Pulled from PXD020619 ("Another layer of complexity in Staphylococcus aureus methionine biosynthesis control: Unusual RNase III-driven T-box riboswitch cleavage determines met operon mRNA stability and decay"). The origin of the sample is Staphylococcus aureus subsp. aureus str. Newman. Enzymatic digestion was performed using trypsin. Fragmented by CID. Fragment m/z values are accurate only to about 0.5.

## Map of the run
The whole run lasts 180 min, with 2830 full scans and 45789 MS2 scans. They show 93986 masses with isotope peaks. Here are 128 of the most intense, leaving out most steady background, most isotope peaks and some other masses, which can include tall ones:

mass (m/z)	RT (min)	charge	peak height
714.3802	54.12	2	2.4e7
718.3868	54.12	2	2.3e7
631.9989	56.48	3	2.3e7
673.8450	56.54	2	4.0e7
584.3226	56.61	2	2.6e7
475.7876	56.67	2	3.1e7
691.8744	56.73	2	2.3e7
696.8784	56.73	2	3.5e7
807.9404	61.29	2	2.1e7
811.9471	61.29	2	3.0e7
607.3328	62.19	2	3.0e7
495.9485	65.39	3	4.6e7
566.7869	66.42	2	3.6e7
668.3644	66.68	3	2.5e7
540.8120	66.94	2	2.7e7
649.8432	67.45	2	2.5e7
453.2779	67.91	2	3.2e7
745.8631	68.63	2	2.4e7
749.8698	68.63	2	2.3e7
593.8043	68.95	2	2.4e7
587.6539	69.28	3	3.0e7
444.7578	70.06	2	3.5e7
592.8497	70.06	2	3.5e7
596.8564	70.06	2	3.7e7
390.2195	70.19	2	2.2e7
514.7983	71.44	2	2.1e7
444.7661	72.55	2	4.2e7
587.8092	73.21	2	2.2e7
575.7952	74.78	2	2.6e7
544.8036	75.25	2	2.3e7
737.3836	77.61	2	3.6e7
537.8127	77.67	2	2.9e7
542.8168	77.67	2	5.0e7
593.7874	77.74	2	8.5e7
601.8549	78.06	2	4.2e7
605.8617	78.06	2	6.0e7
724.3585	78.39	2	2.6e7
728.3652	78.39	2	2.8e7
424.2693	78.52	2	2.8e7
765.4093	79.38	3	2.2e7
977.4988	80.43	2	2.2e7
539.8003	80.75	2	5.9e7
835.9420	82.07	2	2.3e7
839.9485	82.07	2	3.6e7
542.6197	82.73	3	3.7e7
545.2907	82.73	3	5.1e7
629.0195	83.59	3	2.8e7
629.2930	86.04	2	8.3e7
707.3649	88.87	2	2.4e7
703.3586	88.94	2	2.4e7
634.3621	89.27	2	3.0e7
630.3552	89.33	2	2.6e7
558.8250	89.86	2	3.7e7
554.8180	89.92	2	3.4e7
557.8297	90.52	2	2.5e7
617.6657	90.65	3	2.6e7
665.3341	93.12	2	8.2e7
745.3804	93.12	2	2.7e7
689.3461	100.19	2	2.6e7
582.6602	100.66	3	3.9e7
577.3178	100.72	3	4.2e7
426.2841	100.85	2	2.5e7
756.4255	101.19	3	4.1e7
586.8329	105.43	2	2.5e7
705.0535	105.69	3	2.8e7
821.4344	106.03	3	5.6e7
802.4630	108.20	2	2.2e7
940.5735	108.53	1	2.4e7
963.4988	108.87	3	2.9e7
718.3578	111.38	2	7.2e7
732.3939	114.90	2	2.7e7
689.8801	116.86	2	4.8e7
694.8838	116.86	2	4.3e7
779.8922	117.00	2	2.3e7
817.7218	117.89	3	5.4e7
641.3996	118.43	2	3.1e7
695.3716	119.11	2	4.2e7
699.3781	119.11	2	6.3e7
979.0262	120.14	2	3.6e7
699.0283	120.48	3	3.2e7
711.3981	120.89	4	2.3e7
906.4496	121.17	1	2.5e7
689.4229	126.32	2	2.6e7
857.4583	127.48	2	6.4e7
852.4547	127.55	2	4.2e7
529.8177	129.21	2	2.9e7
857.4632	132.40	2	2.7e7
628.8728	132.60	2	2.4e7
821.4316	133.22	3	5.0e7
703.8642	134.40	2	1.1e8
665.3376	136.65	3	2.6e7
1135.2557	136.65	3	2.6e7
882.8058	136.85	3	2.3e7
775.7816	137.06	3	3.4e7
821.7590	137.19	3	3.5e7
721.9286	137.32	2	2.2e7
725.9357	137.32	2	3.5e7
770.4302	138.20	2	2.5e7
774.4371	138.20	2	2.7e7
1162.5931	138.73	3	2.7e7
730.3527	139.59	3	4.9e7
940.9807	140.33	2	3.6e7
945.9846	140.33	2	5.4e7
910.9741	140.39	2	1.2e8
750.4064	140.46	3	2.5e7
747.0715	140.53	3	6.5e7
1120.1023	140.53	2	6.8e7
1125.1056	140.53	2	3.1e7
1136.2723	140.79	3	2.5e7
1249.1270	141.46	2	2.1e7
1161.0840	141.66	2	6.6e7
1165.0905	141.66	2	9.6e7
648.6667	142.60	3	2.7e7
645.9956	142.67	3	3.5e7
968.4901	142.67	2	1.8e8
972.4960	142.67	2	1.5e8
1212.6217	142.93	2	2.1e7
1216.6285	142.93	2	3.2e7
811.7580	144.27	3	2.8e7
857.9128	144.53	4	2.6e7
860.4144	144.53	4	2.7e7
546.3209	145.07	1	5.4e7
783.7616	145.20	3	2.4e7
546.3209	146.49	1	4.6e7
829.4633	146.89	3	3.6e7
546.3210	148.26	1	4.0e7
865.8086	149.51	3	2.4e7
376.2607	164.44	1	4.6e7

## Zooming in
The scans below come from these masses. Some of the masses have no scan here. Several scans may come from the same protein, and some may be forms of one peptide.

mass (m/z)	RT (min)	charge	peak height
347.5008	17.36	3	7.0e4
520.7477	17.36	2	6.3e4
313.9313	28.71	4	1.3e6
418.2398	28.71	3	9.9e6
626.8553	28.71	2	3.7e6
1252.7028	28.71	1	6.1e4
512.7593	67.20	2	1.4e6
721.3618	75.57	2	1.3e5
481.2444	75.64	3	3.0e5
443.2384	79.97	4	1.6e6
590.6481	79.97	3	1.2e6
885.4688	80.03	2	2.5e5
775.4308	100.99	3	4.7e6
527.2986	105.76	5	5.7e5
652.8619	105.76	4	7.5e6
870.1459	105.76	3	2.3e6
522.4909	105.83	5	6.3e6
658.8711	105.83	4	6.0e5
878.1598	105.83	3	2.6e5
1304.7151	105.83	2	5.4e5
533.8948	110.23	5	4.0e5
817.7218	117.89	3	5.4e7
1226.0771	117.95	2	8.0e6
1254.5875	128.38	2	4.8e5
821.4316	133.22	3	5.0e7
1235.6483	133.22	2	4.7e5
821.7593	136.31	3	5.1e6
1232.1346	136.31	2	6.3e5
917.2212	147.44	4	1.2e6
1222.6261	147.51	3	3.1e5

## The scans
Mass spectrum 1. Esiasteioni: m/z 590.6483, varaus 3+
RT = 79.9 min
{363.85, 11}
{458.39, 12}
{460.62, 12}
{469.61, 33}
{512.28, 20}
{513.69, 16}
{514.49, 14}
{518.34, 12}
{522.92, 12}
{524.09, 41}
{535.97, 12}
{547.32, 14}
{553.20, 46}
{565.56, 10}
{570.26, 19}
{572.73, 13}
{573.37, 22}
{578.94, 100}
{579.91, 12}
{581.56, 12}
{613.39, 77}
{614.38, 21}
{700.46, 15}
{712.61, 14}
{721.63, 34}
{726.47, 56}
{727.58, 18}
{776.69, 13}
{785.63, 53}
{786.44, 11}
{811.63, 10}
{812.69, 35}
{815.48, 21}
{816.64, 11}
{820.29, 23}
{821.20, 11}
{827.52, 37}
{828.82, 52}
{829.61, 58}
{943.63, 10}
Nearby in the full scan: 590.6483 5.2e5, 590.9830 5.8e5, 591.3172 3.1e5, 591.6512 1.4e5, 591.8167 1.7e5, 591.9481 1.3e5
Peptide: ISKEELDQTLTDLHK
Reliability: 0.99
Source protein: 5-methyltetrahydropteroyltriglutamate--homocysteine methyltransferase (metE, A6QE38)
Interpreted peaks: y6 2+ (363.85); b4 (458.39); y4 (512.28); b9 2+ (522.92); y13 3+ (524.09); y9 2+ (535.97); y14 3+ (553.20); b5-NH3 or b10-H2O 2+ (570.26); y5 (613.39); y5 iso1 (614.38); b6 (700.46); y12 2+ (721.63); y6 (726.47); y6 iso1 (727.58); y13 2+ (785.63); b14 2+ (812.69); b7 (815.48); b7 iso1 (816.64); y7 (827.52); y14 2+ (828.82); b8 (943.63)

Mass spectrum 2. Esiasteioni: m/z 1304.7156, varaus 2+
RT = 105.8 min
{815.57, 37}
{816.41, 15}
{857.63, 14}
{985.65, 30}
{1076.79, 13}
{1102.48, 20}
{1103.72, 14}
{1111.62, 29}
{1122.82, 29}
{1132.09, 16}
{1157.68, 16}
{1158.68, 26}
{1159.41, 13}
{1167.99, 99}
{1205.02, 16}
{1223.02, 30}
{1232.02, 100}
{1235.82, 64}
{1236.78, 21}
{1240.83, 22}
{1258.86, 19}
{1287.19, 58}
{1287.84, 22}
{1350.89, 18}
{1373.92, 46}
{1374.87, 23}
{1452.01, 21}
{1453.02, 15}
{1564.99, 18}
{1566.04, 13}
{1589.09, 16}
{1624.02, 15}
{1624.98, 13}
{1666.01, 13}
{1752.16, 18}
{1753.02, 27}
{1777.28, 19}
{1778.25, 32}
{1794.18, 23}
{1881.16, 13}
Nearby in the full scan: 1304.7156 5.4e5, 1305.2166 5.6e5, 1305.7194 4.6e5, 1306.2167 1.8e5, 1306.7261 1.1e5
Relative to scan 1, the neutral mass is about 838.49 Da heavier. Recurring here: scan 1's b7. Moved by the same mass, divided by the ion's charge: scan 1's b14 2+ to 1232.02 (b21 2+ here), y4 to 1350.89 (y11 here), y5 to 1452.01 (y12 here), y6 to 1564.99 (y13 here), y7 to 1666.01 (y14 here).
Peptide: ISKEELDQTLTDLHKENLLLQK
Reliability: 0.99
Source protein: 5-methyltetrahydropteroyltriglutamate--homocysteine methyltransferase (metE, A6QE38)
Interpreted peaks: b7 (815.57); b7 iso1 (816.41); y7 (857.63); y8 (985.65); y9 (1122.82); b10 (1157.68); b20 2+ (1167.99); y20 2+ (1205.02); b21 2+ (1232.02); y10 (1235.82); y10 iso1 (1236.78); b11-H2O (1240.83); b11 (1258.86); y11 (1350.89); b12 (1373.92); b12 iso1 (1374.87); y12 (1452.01); y12 iso1 (1453.02); y13 (1564.99); y13 iso1 (1566.04); b14 (1624.02); b14 iso1 (1624.98); y14 (1666.01); b15 (1752.16); y15 (1794.18); b16 (1881.16)

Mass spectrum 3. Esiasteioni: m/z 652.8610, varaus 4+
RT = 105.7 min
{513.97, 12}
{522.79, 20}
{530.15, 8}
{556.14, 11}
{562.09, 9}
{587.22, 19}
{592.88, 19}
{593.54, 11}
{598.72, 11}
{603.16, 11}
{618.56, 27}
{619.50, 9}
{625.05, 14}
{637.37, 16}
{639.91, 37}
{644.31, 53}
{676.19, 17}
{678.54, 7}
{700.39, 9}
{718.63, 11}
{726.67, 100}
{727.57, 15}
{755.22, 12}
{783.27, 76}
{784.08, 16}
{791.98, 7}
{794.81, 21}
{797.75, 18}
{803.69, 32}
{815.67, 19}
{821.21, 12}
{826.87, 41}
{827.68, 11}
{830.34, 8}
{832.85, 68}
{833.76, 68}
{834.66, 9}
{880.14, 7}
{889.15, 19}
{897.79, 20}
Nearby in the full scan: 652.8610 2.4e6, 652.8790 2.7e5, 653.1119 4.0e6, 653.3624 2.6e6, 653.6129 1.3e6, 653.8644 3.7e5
Peptide: ISKEELDQTLTDLHKENLLLQK
Reliability: 0.99
Source protein: 5-methyltetrahydropteroyltriglutamate--homocysteine methyltransferase (metE, A6QE38)
Interpreted peaks: b5 (587.22); y10 2+ (618.56); y11 2+ (676.19); b12-H2O 2+ (678.54); b6 (700.39); y12 2+ (726.67); y13 2+ (783.27); y20 3+ or b14-H2O 2+ (803.69); y15 2+ (897.79)

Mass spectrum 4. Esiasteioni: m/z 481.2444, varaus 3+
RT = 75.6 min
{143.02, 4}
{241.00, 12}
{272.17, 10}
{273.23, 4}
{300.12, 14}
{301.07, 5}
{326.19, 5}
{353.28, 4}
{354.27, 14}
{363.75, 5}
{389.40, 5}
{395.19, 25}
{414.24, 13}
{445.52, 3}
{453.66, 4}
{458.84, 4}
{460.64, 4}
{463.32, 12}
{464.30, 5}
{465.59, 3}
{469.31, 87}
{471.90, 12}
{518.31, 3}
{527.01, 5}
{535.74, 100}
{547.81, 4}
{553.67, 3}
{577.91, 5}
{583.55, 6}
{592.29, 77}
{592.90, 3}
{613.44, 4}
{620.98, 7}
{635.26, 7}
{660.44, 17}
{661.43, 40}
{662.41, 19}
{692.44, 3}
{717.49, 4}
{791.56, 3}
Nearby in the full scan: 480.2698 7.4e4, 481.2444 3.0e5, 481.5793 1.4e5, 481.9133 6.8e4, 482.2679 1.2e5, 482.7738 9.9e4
Compared with scan 1, this peptide measures about 328.21 Da lighter. The peaks in common include scan 1's y5, y6 2+ and y9 2+.
Peptide: EELDQTLTDLHK
Reliability: 0.99
Source protein: 5-methyltetrahydropteroyltriglutamate--homocysteine methyltransferase (metE, A6QE38)
Interpreted peaks: b2-H2O (241.00); b3-H2O (354.27); y6 2+ (363.75); y10 3+ (395.19); y7 2+ (414.24); y8-H2O 2+ or b4-H2O (469.31); y9 2+ (535.74); y10 2+ (592.29); y5 (613.44)

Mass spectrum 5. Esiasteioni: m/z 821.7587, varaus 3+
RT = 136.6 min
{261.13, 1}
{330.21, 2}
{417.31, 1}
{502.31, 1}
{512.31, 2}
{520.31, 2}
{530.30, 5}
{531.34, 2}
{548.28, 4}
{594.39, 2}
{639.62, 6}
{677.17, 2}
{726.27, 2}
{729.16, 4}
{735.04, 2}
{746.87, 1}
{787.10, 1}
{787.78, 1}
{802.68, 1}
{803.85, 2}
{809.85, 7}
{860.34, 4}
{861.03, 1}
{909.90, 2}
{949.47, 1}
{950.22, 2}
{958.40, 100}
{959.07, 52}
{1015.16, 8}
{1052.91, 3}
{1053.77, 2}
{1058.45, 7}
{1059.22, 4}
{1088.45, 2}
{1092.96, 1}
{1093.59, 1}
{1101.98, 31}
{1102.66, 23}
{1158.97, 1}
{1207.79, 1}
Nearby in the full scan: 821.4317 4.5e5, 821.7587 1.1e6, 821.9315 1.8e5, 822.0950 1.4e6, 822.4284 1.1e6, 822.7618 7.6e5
Peptide: FLSSLPVGGIGLDFVHDN[Deamidated]GYNLK
Reliability: 0.85
Competing matches: FLSSLPVGGIGLDFVHDNGYN[Deamidated]LK (prob. 0.05); FLSSLPVGGLGLDFVHDNGYN[Deamidated]LK (prob. 0.05)
Source protein: 5-methyltetrahydropteroyltriglutamate--homocysteine methyltransferase (metE, A6QE38)
Interpreted peaks under the best match: b5-H2O (530.30); b5-H2O iso1 (531.34); b5 (548.28); y18 3+ (639.62); y21-H2O 3+ (729.16); y16 2+ (860.34); y18 2+ (958.40); y19 2+ (1015.16); y20 2+ (1058.45); y21 2+ (1101.98); b21 2+ (1102.66)

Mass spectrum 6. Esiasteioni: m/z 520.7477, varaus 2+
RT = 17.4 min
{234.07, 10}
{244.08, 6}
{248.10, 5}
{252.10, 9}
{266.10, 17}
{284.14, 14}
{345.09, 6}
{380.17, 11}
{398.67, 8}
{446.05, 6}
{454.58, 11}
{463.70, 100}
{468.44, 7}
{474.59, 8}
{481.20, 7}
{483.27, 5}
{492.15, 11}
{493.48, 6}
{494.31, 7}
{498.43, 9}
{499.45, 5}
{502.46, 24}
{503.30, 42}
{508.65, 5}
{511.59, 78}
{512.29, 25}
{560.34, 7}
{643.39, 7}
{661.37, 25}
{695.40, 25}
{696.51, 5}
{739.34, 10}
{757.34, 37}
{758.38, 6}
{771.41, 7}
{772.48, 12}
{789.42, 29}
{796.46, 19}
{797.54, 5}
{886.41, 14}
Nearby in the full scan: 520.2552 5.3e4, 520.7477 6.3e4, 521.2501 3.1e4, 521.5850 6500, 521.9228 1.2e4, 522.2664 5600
Peptide: GGHQTFEEK[Label:13C(6)15N(2)]
Reliability: 0.99
Source protein: 5-methyltetrahydropteroyltriglutamate--homocysteine methyltransferase (metE, A6QE38)
Interpreted peaks: b3-H2O (234.07); b3 (252.10); y2-H2O (266.10); y2 (284.14); b4 (380.17); y7 2+ (463.70); b5 (481.20); y8-H2O 2+ (483.27); y8 2+ (492.15); precursor-H2O 2+ (511.59); y4 (560.34); y5-H2O (643.39); y5 (661.37); b7-H2O (739.34); b7 (757.34); b7 iso1 (758.38); y6-H2O (771.41); y6 (789.42); b8 (886.41)

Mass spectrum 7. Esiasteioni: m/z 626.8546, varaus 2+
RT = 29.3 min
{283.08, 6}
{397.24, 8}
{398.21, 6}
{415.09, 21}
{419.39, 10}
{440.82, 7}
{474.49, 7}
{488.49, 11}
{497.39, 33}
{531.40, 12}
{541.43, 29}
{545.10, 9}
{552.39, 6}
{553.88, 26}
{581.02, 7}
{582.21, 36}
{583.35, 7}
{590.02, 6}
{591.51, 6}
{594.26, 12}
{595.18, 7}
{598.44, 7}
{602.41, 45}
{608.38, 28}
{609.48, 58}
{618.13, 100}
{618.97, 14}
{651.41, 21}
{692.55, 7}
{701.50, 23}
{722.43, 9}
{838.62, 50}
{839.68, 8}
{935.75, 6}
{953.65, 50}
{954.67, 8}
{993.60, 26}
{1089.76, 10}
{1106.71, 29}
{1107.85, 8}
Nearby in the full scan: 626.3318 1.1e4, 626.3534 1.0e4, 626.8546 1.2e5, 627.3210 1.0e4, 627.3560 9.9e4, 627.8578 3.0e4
Peptide: GNKDHVASALIK
Reliability: 0.99
Source protein: 5-methyltetrahydropteroyltriglutamate--homocysteine methyltransferase (metE, A6QE38)
Interpreted peaks: b3-NH3 (283.08); b4-H2O (397.24); b9 2+ (440.82); b10 2+ (497.39); y5 (531.40); y10 2+ (541.43); b5 (552.39); b11 2+ (553.88); y11 2+ (598.44); y6 (602.41); precursor-H2O 2+ (618.13); b6 (651.41); y7 (701.50); b7 (722.43); y8 (838.62); y8 iso1 (839.68); y9-H2O (935.75); y9 (953.65); y9 iso1 (954.67); b10 (993.60); b11 (1106.71); b11 iso1 (1107.85)

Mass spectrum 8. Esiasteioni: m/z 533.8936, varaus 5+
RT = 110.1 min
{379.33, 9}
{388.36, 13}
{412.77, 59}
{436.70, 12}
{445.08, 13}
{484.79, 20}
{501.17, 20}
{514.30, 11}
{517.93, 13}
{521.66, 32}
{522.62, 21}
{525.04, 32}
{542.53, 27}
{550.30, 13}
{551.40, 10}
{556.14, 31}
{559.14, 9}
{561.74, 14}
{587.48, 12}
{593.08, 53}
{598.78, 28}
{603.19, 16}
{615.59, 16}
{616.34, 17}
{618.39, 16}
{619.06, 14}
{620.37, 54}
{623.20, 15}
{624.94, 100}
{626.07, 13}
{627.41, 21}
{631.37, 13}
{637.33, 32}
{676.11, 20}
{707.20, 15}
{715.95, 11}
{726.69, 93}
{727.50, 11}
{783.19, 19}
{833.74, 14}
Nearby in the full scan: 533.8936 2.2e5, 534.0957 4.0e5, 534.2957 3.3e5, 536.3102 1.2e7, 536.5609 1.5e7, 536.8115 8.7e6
Relative to scan 3, this peptide measures about 57.02 Da heavier. The peaks in common include scan 3's y11 2+, y12 2+ and y13 2+.
Peptide: [Carbamidomethyl]-ISKEELDQTLTDLHKENLLLQK
Reliability: 0.60
Source protein: 5-methyltetrahydropteroyltriglutamate--homocysteine methyltransferase (metE, A6QE38), if the peptide is right
Interpreted peaks: b6 2+ (379.33); y3 (388.36); b7 2+ (436.70); y4 or b8 2+ (501.17); y14 3+ (556.14); y16 3+ (637.33); y11 2+ (676.11); b12 2+ (715.95); y12 2+ (726.69); y13 2+ (783.19); y14 2+ (833.74)

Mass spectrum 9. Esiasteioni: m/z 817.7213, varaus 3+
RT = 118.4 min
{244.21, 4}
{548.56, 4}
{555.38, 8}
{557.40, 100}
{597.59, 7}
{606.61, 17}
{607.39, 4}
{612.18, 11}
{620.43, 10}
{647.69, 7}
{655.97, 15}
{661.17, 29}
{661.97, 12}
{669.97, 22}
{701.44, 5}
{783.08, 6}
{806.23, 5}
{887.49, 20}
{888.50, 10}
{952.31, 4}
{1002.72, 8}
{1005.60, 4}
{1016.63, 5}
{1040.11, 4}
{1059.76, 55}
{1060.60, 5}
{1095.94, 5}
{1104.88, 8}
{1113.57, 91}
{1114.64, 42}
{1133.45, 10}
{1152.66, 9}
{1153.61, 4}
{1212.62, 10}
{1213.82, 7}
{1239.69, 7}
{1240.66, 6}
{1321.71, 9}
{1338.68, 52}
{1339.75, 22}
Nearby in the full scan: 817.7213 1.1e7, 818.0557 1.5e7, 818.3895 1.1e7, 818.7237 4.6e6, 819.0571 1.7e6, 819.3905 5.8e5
Peptide: WFNTNYHYIVPEWDNVEPK
Reliability: 0.99
Source protein: 5-methyltetrahydropteroyltriglutamate--homocysteine methyltransferase (metE, A6QE38)
Interpreted peaks: y2 (244.21); y9 2+ (557.40); y10 2+ (606.61); b9 2+ (620.43); b10 2+ (669.97); y6 (701.44); b12 2+ (783.08); y7 (887.49); y7 iso1 (888.50); y15 2+ (952.31); y16 2+ (1002.72); y8 (1016.63); b16 2+ (1040.11); y17 2+ (1059.76); b17 2+ (1104.88); y9 (1113.57); y9 iso1 (1114.64); y18 2+ (1133.45); y10 (1212.62); y10 iso1 (1213.82); b9 (1239.69); b9 iso1 (1240.66); b10-NH3 (1321.71); b10 (1338.68); b10 iso1 (1339.75)

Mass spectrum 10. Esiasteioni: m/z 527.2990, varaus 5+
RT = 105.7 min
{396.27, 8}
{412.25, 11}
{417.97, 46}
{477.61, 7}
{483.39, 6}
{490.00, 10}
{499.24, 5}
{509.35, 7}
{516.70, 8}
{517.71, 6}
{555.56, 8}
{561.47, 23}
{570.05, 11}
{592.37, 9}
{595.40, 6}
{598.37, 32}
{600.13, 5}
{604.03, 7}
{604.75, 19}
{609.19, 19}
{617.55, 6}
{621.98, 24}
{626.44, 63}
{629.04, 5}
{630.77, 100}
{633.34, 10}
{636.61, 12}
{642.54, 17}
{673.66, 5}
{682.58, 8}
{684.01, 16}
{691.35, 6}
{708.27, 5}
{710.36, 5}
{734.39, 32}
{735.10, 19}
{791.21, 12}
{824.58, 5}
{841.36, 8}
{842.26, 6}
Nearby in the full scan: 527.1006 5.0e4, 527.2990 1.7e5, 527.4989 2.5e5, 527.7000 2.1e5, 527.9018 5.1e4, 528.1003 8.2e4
Peptide: ISK[Label:13C(6)15N(2)]EELDQTLTDLHK[Label:13C(6)15N(2)]ENLLLQK[Label:13C(6)15N(2)]
Reliability: 0.99
Source protein: 5-methyltetrahydropteroyltriglutamate--homocysteine methyltransferase (metE, A6QE38)
Interpreted peaks: y3 (396.27); b7 2+ (412.25); y4 (509.35); y9 2+ (570.05); b5 (595.40); y10 2+ (626.44); y16 3+ (642.54); b12-H2O 2+ (682.58); y11 2+ (684.01); b6 (708.27); y12 2+ (734.39); y13 2+ (791.21)

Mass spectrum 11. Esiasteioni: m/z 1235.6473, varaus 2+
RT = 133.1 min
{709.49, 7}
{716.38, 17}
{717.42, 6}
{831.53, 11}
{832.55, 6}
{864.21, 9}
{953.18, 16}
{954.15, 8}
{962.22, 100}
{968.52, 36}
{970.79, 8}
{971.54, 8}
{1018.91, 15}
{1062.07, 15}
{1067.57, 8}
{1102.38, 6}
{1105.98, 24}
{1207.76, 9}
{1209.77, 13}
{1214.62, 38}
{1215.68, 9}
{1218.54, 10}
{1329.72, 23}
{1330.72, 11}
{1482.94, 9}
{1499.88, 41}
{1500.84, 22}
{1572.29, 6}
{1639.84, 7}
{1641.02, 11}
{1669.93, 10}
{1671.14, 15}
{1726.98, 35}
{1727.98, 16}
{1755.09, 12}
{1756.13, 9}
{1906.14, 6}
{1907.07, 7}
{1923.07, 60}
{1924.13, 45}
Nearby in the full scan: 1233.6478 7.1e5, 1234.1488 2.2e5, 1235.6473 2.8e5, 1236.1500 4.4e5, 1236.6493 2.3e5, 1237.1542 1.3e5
Peptide: FLSSLPVGGIGLDFVHDNGYNLK[Label:13C(6)15N(2)]
Reliability: 0.50
Competing matches: FLSSLPVGGLGLDFVHDNGYNLK[Label:13C(6)15N(2)] (prob. 0.50)
Source protein: 5-methyltetrahydropteroyltriglutamate--homocysteine methyltransferase (metE, A6QE38)
Interpreted peaks under the best match: y6 (716.38); y6 iso1 (717.42); y7 (831.53); y7 iso1 (832.55); y16 2+ (864.21); y18-H2O 2+ (953.18); y18 2+ (962.22); y8 (968.52); y19 2+ (1018.91); y20 2+ (1062.07); y9 (1067.57); b21 2+ (1102.38); y21 2+ (1105.98); y10 (1214.62); y10 iso1 (1215.68); y11 (1329.72); y11 iso1 (1330.72); y13 (1499.88); y13 iso1 (1500.84); b16 (1639.84); y15 (1669.93); y16 (1726.98); y16 iso1 (1727.98); b17 (1755.09); b17 iso1 (1756.13); y18-NH3 (1906.14); y18-NH3 iso1 (1907.07); y18 (1923.07); y18 iso1 (1924.13)

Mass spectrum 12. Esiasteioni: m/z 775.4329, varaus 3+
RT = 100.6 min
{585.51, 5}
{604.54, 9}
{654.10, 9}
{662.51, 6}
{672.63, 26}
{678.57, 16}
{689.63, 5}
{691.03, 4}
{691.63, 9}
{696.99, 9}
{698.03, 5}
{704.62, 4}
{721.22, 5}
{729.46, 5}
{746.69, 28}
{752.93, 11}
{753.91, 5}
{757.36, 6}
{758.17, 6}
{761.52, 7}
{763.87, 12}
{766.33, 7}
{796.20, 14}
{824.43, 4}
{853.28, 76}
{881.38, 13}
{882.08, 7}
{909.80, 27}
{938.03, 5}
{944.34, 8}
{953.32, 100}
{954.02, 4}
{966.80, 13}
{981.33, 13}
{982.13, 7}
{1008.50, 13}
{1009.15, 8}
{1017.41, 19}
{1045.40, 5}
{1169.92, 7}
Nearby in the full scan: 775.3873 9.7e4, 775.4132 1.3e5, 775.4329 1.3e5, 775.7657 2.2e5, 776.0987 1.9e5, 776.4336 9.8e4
Peptide: [Carbamidomethyl]-YAQSLNVNAHPVIVGPITFVK
Reliability: 0.50
Source protein: 5-methyltetrahydropteroyltriglutamate--homocysteine methyltransferase (metE, A6QE38), if the peptide is right
Interpreted peaks: y11 2+ (585.51); y12 2+ (654.10); y19 3+ (678.57); y13 2+ (689.63); y6 (704.62); y14 2+ (746.69); y7 (761.52); y15 2+ (796.20); y16 2+ (853.28); y17 2+ (909.80); y18 2+ (953.32); b18 2+ (966.80); y19 2+ (1017.41); y11 (1169.92)

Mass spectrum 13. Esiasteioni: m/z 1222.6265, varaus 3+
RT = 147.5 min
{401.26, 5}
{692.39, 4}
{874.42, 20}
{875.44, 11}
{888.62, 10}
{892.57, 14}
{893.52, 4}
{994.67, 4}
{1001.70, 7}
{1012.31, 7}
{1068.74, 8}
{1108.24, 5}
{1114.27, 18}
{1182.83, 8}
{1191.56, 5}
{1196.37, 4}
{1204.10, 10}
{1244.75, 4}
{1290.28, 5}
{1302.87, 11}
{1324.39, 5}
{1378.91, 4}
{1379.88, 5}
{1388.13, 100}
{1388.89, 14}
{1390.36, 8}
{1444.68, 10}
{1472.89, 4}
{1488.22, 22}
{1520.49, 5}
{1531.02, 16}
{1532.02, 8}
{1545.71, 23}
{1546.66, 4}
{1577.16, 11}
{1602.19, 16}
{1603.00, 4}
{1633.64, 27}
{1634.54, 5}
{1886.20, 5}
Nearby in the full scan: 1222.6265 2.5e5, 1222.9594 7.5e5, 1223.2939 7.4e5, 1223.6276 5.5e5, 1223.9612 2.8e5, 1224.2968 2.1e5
Peptide: YYHLDSIPVGDFSLYDHILDTSLLFNIIPER
Reliability: 0.99
Source protein: 5-methyltetrahydropteroyltriglutamate--homocysteine methyltransferase (metE, A6QE38)
Interpreted peaks: y3 (401.26); b5 (692.39); b7-H2O (874.42); b7-H2O iso1 (875.44); y7 (888.62); b7 (892.57); b7 iso1 (893.52); y8 (1001.70); b17 2+ (1012.31); b18 2+ (1068.74); y29 3+ (1114.27); b20 2+ (1182.83); y20 2+ (1204.10); y11 (1302.87); b23-H2O 2+ (1324.39); y24-H2O 2+ (1378.91); y24 2+ (1388.13); y25 2+ (1444.68); y26 2+ (1488.22); b26 2+ (1520.49); y13 (1531.02); y13 iso1 (1532.02); y27 2+ (1545.71); b27 2+ (1577.16); y28 2+ (1602.19); b28 2+ (1633.64)

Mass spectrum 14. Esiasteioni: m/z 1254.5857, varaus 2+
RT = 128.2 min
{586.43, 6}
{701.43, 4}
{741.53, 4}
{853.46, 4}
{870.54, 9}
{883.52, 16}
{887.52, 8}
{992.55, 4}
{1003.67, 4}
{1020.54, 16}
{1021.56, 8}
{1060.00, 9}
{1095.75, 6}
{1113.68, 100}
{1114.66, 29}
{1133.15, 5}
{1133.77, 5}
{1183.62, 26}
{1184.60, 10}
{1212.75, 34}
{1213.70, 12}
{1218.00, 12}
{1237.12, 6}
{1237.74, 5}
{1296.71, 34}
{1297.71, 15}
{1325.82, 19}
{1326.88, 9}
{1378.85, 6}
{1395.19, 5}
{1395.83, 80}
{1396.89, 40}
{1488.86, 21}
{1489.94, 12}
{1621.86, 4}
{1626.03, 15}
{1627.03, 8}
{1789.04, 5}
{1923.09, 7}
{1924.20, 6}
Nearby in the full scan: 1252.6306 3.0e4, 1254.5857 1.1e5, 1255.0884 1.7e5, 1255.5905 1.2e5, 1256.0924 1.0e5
Compared with scan 9, the neutral mass is about 57.01 Da heavier. The peaks in common include that scan's y6, y7, y9 and y10. Moved by the same mass: that scan's b9 to 1296.71, b10 to 1395.83.
Peptide: [Carbamidomethyl]-WFNTNYHYIVPEWDNVEPK
Reliability: 0.70
Source protein: 5-methyltetrahydropteroyltriglutamate--homocysteine methyltransferase (metE, A6QE38), if the peptide is right
Interpreted peaks: y5 (586.43); y6 (701.43); y7-NH3 (870.54); b6 (883.52); y7 (887.52); a7 (992.55); b7-NH3 (1003.67); b7 (1020.54); b7 iso1 (1021.56); y9-H2O (1095.75); y9 (1113.68); y9 iso1 (1114.66); b8 (1183.62); b8 iso1 (1184.60); y10 (1212.75); y10 iso1 (1213.70); b9 (1296.71); b9 iso1 (1297.71); y11 (1325.82); y11 iso1 (1326.88); b10-NH3 (1378.85); b10 (1395.83); b10 iso1 (1396.89); y12 (1488.86); y12 iso1 (1489.94); b12 (1621.86); y13 (1626.03); y13 iso1 (1627.03); y14 (1789.04); b14 (1923.09); b14 iso1 (1924.20)

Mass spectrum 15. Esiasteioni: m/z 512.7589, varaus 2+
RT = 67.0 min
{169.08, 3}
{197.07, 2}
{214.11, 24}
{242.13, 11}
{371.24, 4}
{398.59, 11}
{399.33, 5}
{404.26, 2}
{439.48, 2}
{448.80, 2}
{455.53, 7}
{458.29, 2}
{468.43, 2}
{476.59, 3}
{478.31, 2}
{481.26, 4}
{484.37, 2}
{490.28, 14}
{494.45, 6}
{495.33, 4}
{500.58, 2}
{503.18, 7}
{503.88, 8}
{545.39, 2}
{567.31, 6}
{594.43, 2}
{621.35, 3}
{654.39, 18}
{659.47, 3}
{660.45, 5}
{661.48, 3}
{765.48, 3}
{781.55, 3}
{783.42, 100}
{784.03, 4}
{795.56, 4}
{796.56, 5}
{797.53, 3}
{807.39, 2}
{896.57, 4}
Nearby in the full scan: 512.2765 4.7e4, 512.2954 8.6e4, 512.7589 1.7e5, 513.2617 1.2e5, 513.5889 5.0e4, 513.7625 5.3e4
Peptide: [Carbamidomethyl]-AIESYWAK
Reliability: 0.80
Source protein: 5-methyltetrahydropteroyltriglutamate--homocysteine methyltransferase (metE, A6QE38), if the peptide is right
Interpreted peaks: a2 (214.11); b2 (242.13); b3 (371.24); y3 (404.26); y7 2+ (448.80); b4 (458.29); precursor-H2O 2+ (503.88); y4 (567.31); b5 (621.35); y5 (654.39); y6-H2O (765.48); y6 (783.42); b6 (807.39); y7 (896.57)

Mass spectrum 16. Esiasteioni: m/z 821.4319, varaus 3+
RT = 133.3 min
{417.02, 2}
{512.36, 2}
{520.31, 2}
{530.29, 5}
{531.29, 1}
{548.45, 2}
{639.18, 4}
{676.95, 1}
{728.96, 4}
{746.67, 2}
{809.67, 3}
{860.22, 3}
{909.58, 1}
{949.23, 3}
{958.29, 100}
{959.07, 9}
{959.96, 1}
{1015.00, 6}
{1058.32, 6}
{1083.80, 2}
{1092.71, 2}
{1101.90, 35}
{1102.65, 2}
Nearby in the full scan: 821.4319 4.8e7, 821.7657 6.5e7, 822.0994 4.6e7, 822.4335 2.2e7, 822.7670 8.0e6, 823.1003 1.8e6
Peptide: FLSSLPVGGIGLDFVHDNGYNLK
Reliability: 0.45
Competing matches: FLSSLPVGGLGLDFVHDNGYNLK (prob. 0.45)
Source protein: 5-methyltetrahydropteroyltriglutamate--homocysteine methyltransferase (metE, A6QE38)
Interpreted peaks under the best match: b5 (548.45); y18 3+ (639.18); y16 2+ (860.22); y18-H2O 2+ (949.23); y18 2+ (958.29); y19 2+ (1015.00); y20 2+ (1058.32); y21-H2O 2+ (1092.71); y21 2+ or b21 2+ (1101.90)

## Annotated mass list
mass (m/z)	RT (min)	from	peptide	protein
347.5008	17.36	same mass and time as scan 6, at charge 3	GGHQTFEEK[Label:13C(6)15N(2)]	metE
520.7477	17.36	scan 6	GGHQTFEEK[Label:13C(6)15N(2)]	metE
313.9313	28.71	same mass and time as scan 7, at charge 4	GNKDHVASALIK	metE
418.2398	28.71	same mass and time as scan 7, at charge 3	GNKDHVASALIK	metE
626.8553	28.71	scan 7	GNKDHVASALIK	metE
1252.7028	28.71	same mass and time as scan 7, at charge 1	GNKDHVASALIK	metE
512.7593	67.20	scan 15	[Carbamidomethyl]-AIESYWAK (uncertain)	metE, if the peptide is right
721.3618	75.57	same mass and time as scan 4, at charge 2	EELDQTLTDLHK	metE
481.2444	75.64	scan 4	EELDQTLTDLHK	metE
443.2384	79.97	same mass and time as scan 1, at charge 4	ISKEELDQTLTDLHK	metE
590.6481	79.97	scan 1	ISKEELDQTLTDLHK	metE
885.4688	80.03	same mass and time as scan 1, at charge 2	ISKEELDQTLTDLHK	metE
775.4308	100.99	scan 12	[Carbamidomethyl]-YAQSLNVNAHPVIVGPITFVK (uncertain)	metE, if the peptide is right
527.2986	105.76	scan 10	ISK[Label:13C(6)15N(2)]EELDQTLTDLHK[Label:13C(6)15N(2)]ENLLLQK[Label:13C(6)15N(2)]	metE
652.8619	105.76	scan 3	ISKEELDQTLTDLHKENLLLQK	metE
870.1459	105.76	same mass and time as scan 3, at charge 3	ISKEELDQTLTDLHKENLLLQK	metE
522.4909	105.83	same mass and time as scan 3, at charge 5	ISKEELDQTLTDLHKENLLLQK	metE
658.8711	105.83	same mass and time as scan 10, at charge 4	ISK[Label:13C(6)15N(2)]EELDQTLTDLHK[Label:13C(6)15N(2)]ENLLLQK[Label:13C(6)15N(2)]	metE
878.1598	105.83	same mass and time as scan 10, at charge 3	ISK[Label:13C(6)15N(2)]EELDQTLTDLHK[Label:13C(6)15N(2)]ENLLLQK[Label:13C(6)15N(2)]	metE
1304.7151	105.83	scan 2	ISKEELDQTLTDLHKENLLLQK	metE
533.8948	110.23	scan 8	[Carbamidomethyl]-ISKEELDQTLTDLHKENLLLQK (uncertain)	metE, if the peptide is right
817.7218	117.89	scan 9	WFNTNYHYIVPEWDNVEPK	metE
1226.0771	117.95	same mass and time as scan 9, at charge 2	WFNTNYHYIVPEWDNVEPK	metE
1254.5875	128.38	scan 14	[Carbamidomethyl]-WFNTNYHYIVPEWDNVEPK (uncertain)	metE, if the peptide is right
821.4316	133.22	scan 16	FLSSLPVGGIGLDFVHDNGYNLK (I or L uncertain)	metE
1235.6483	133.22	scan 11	FLSSLPVGGIGLDFVHDNGYNLK[Label:13C(6)15N(2)] (I or L uncertain)	metE
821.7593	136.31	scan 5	FLSSLPVGGIGLDFVHDN[Deamidated]GYNLK (site uncertain)	metE
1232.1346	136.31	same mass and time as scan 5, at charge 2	FLSSLPVGGIGLDFVHDN[Deamidated]GYNLK (site uncertain)	metE
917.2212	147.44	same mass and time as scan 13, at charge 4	YYHLDSIPVGDFSLYDHILDTSLLFNIIPER	metE
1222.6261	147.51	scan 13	YYHLDSIPVGDFSLYDHILDTSLLFNIIPER	metE

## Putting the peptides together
- Scans 1, 2, 3, 4, 5, 6, 7, 9, 10, 11, 13 and 16: 8 peptides of 5-methyltetrahydropteroyltriglutamate--homocysteine methyltransferase (metE, A6QE38). These scans cover residues 32-84, 101-131, 167-175 and 246-268 of its 742 residues. Scans 8, 12, 14 and 15 may belong here too.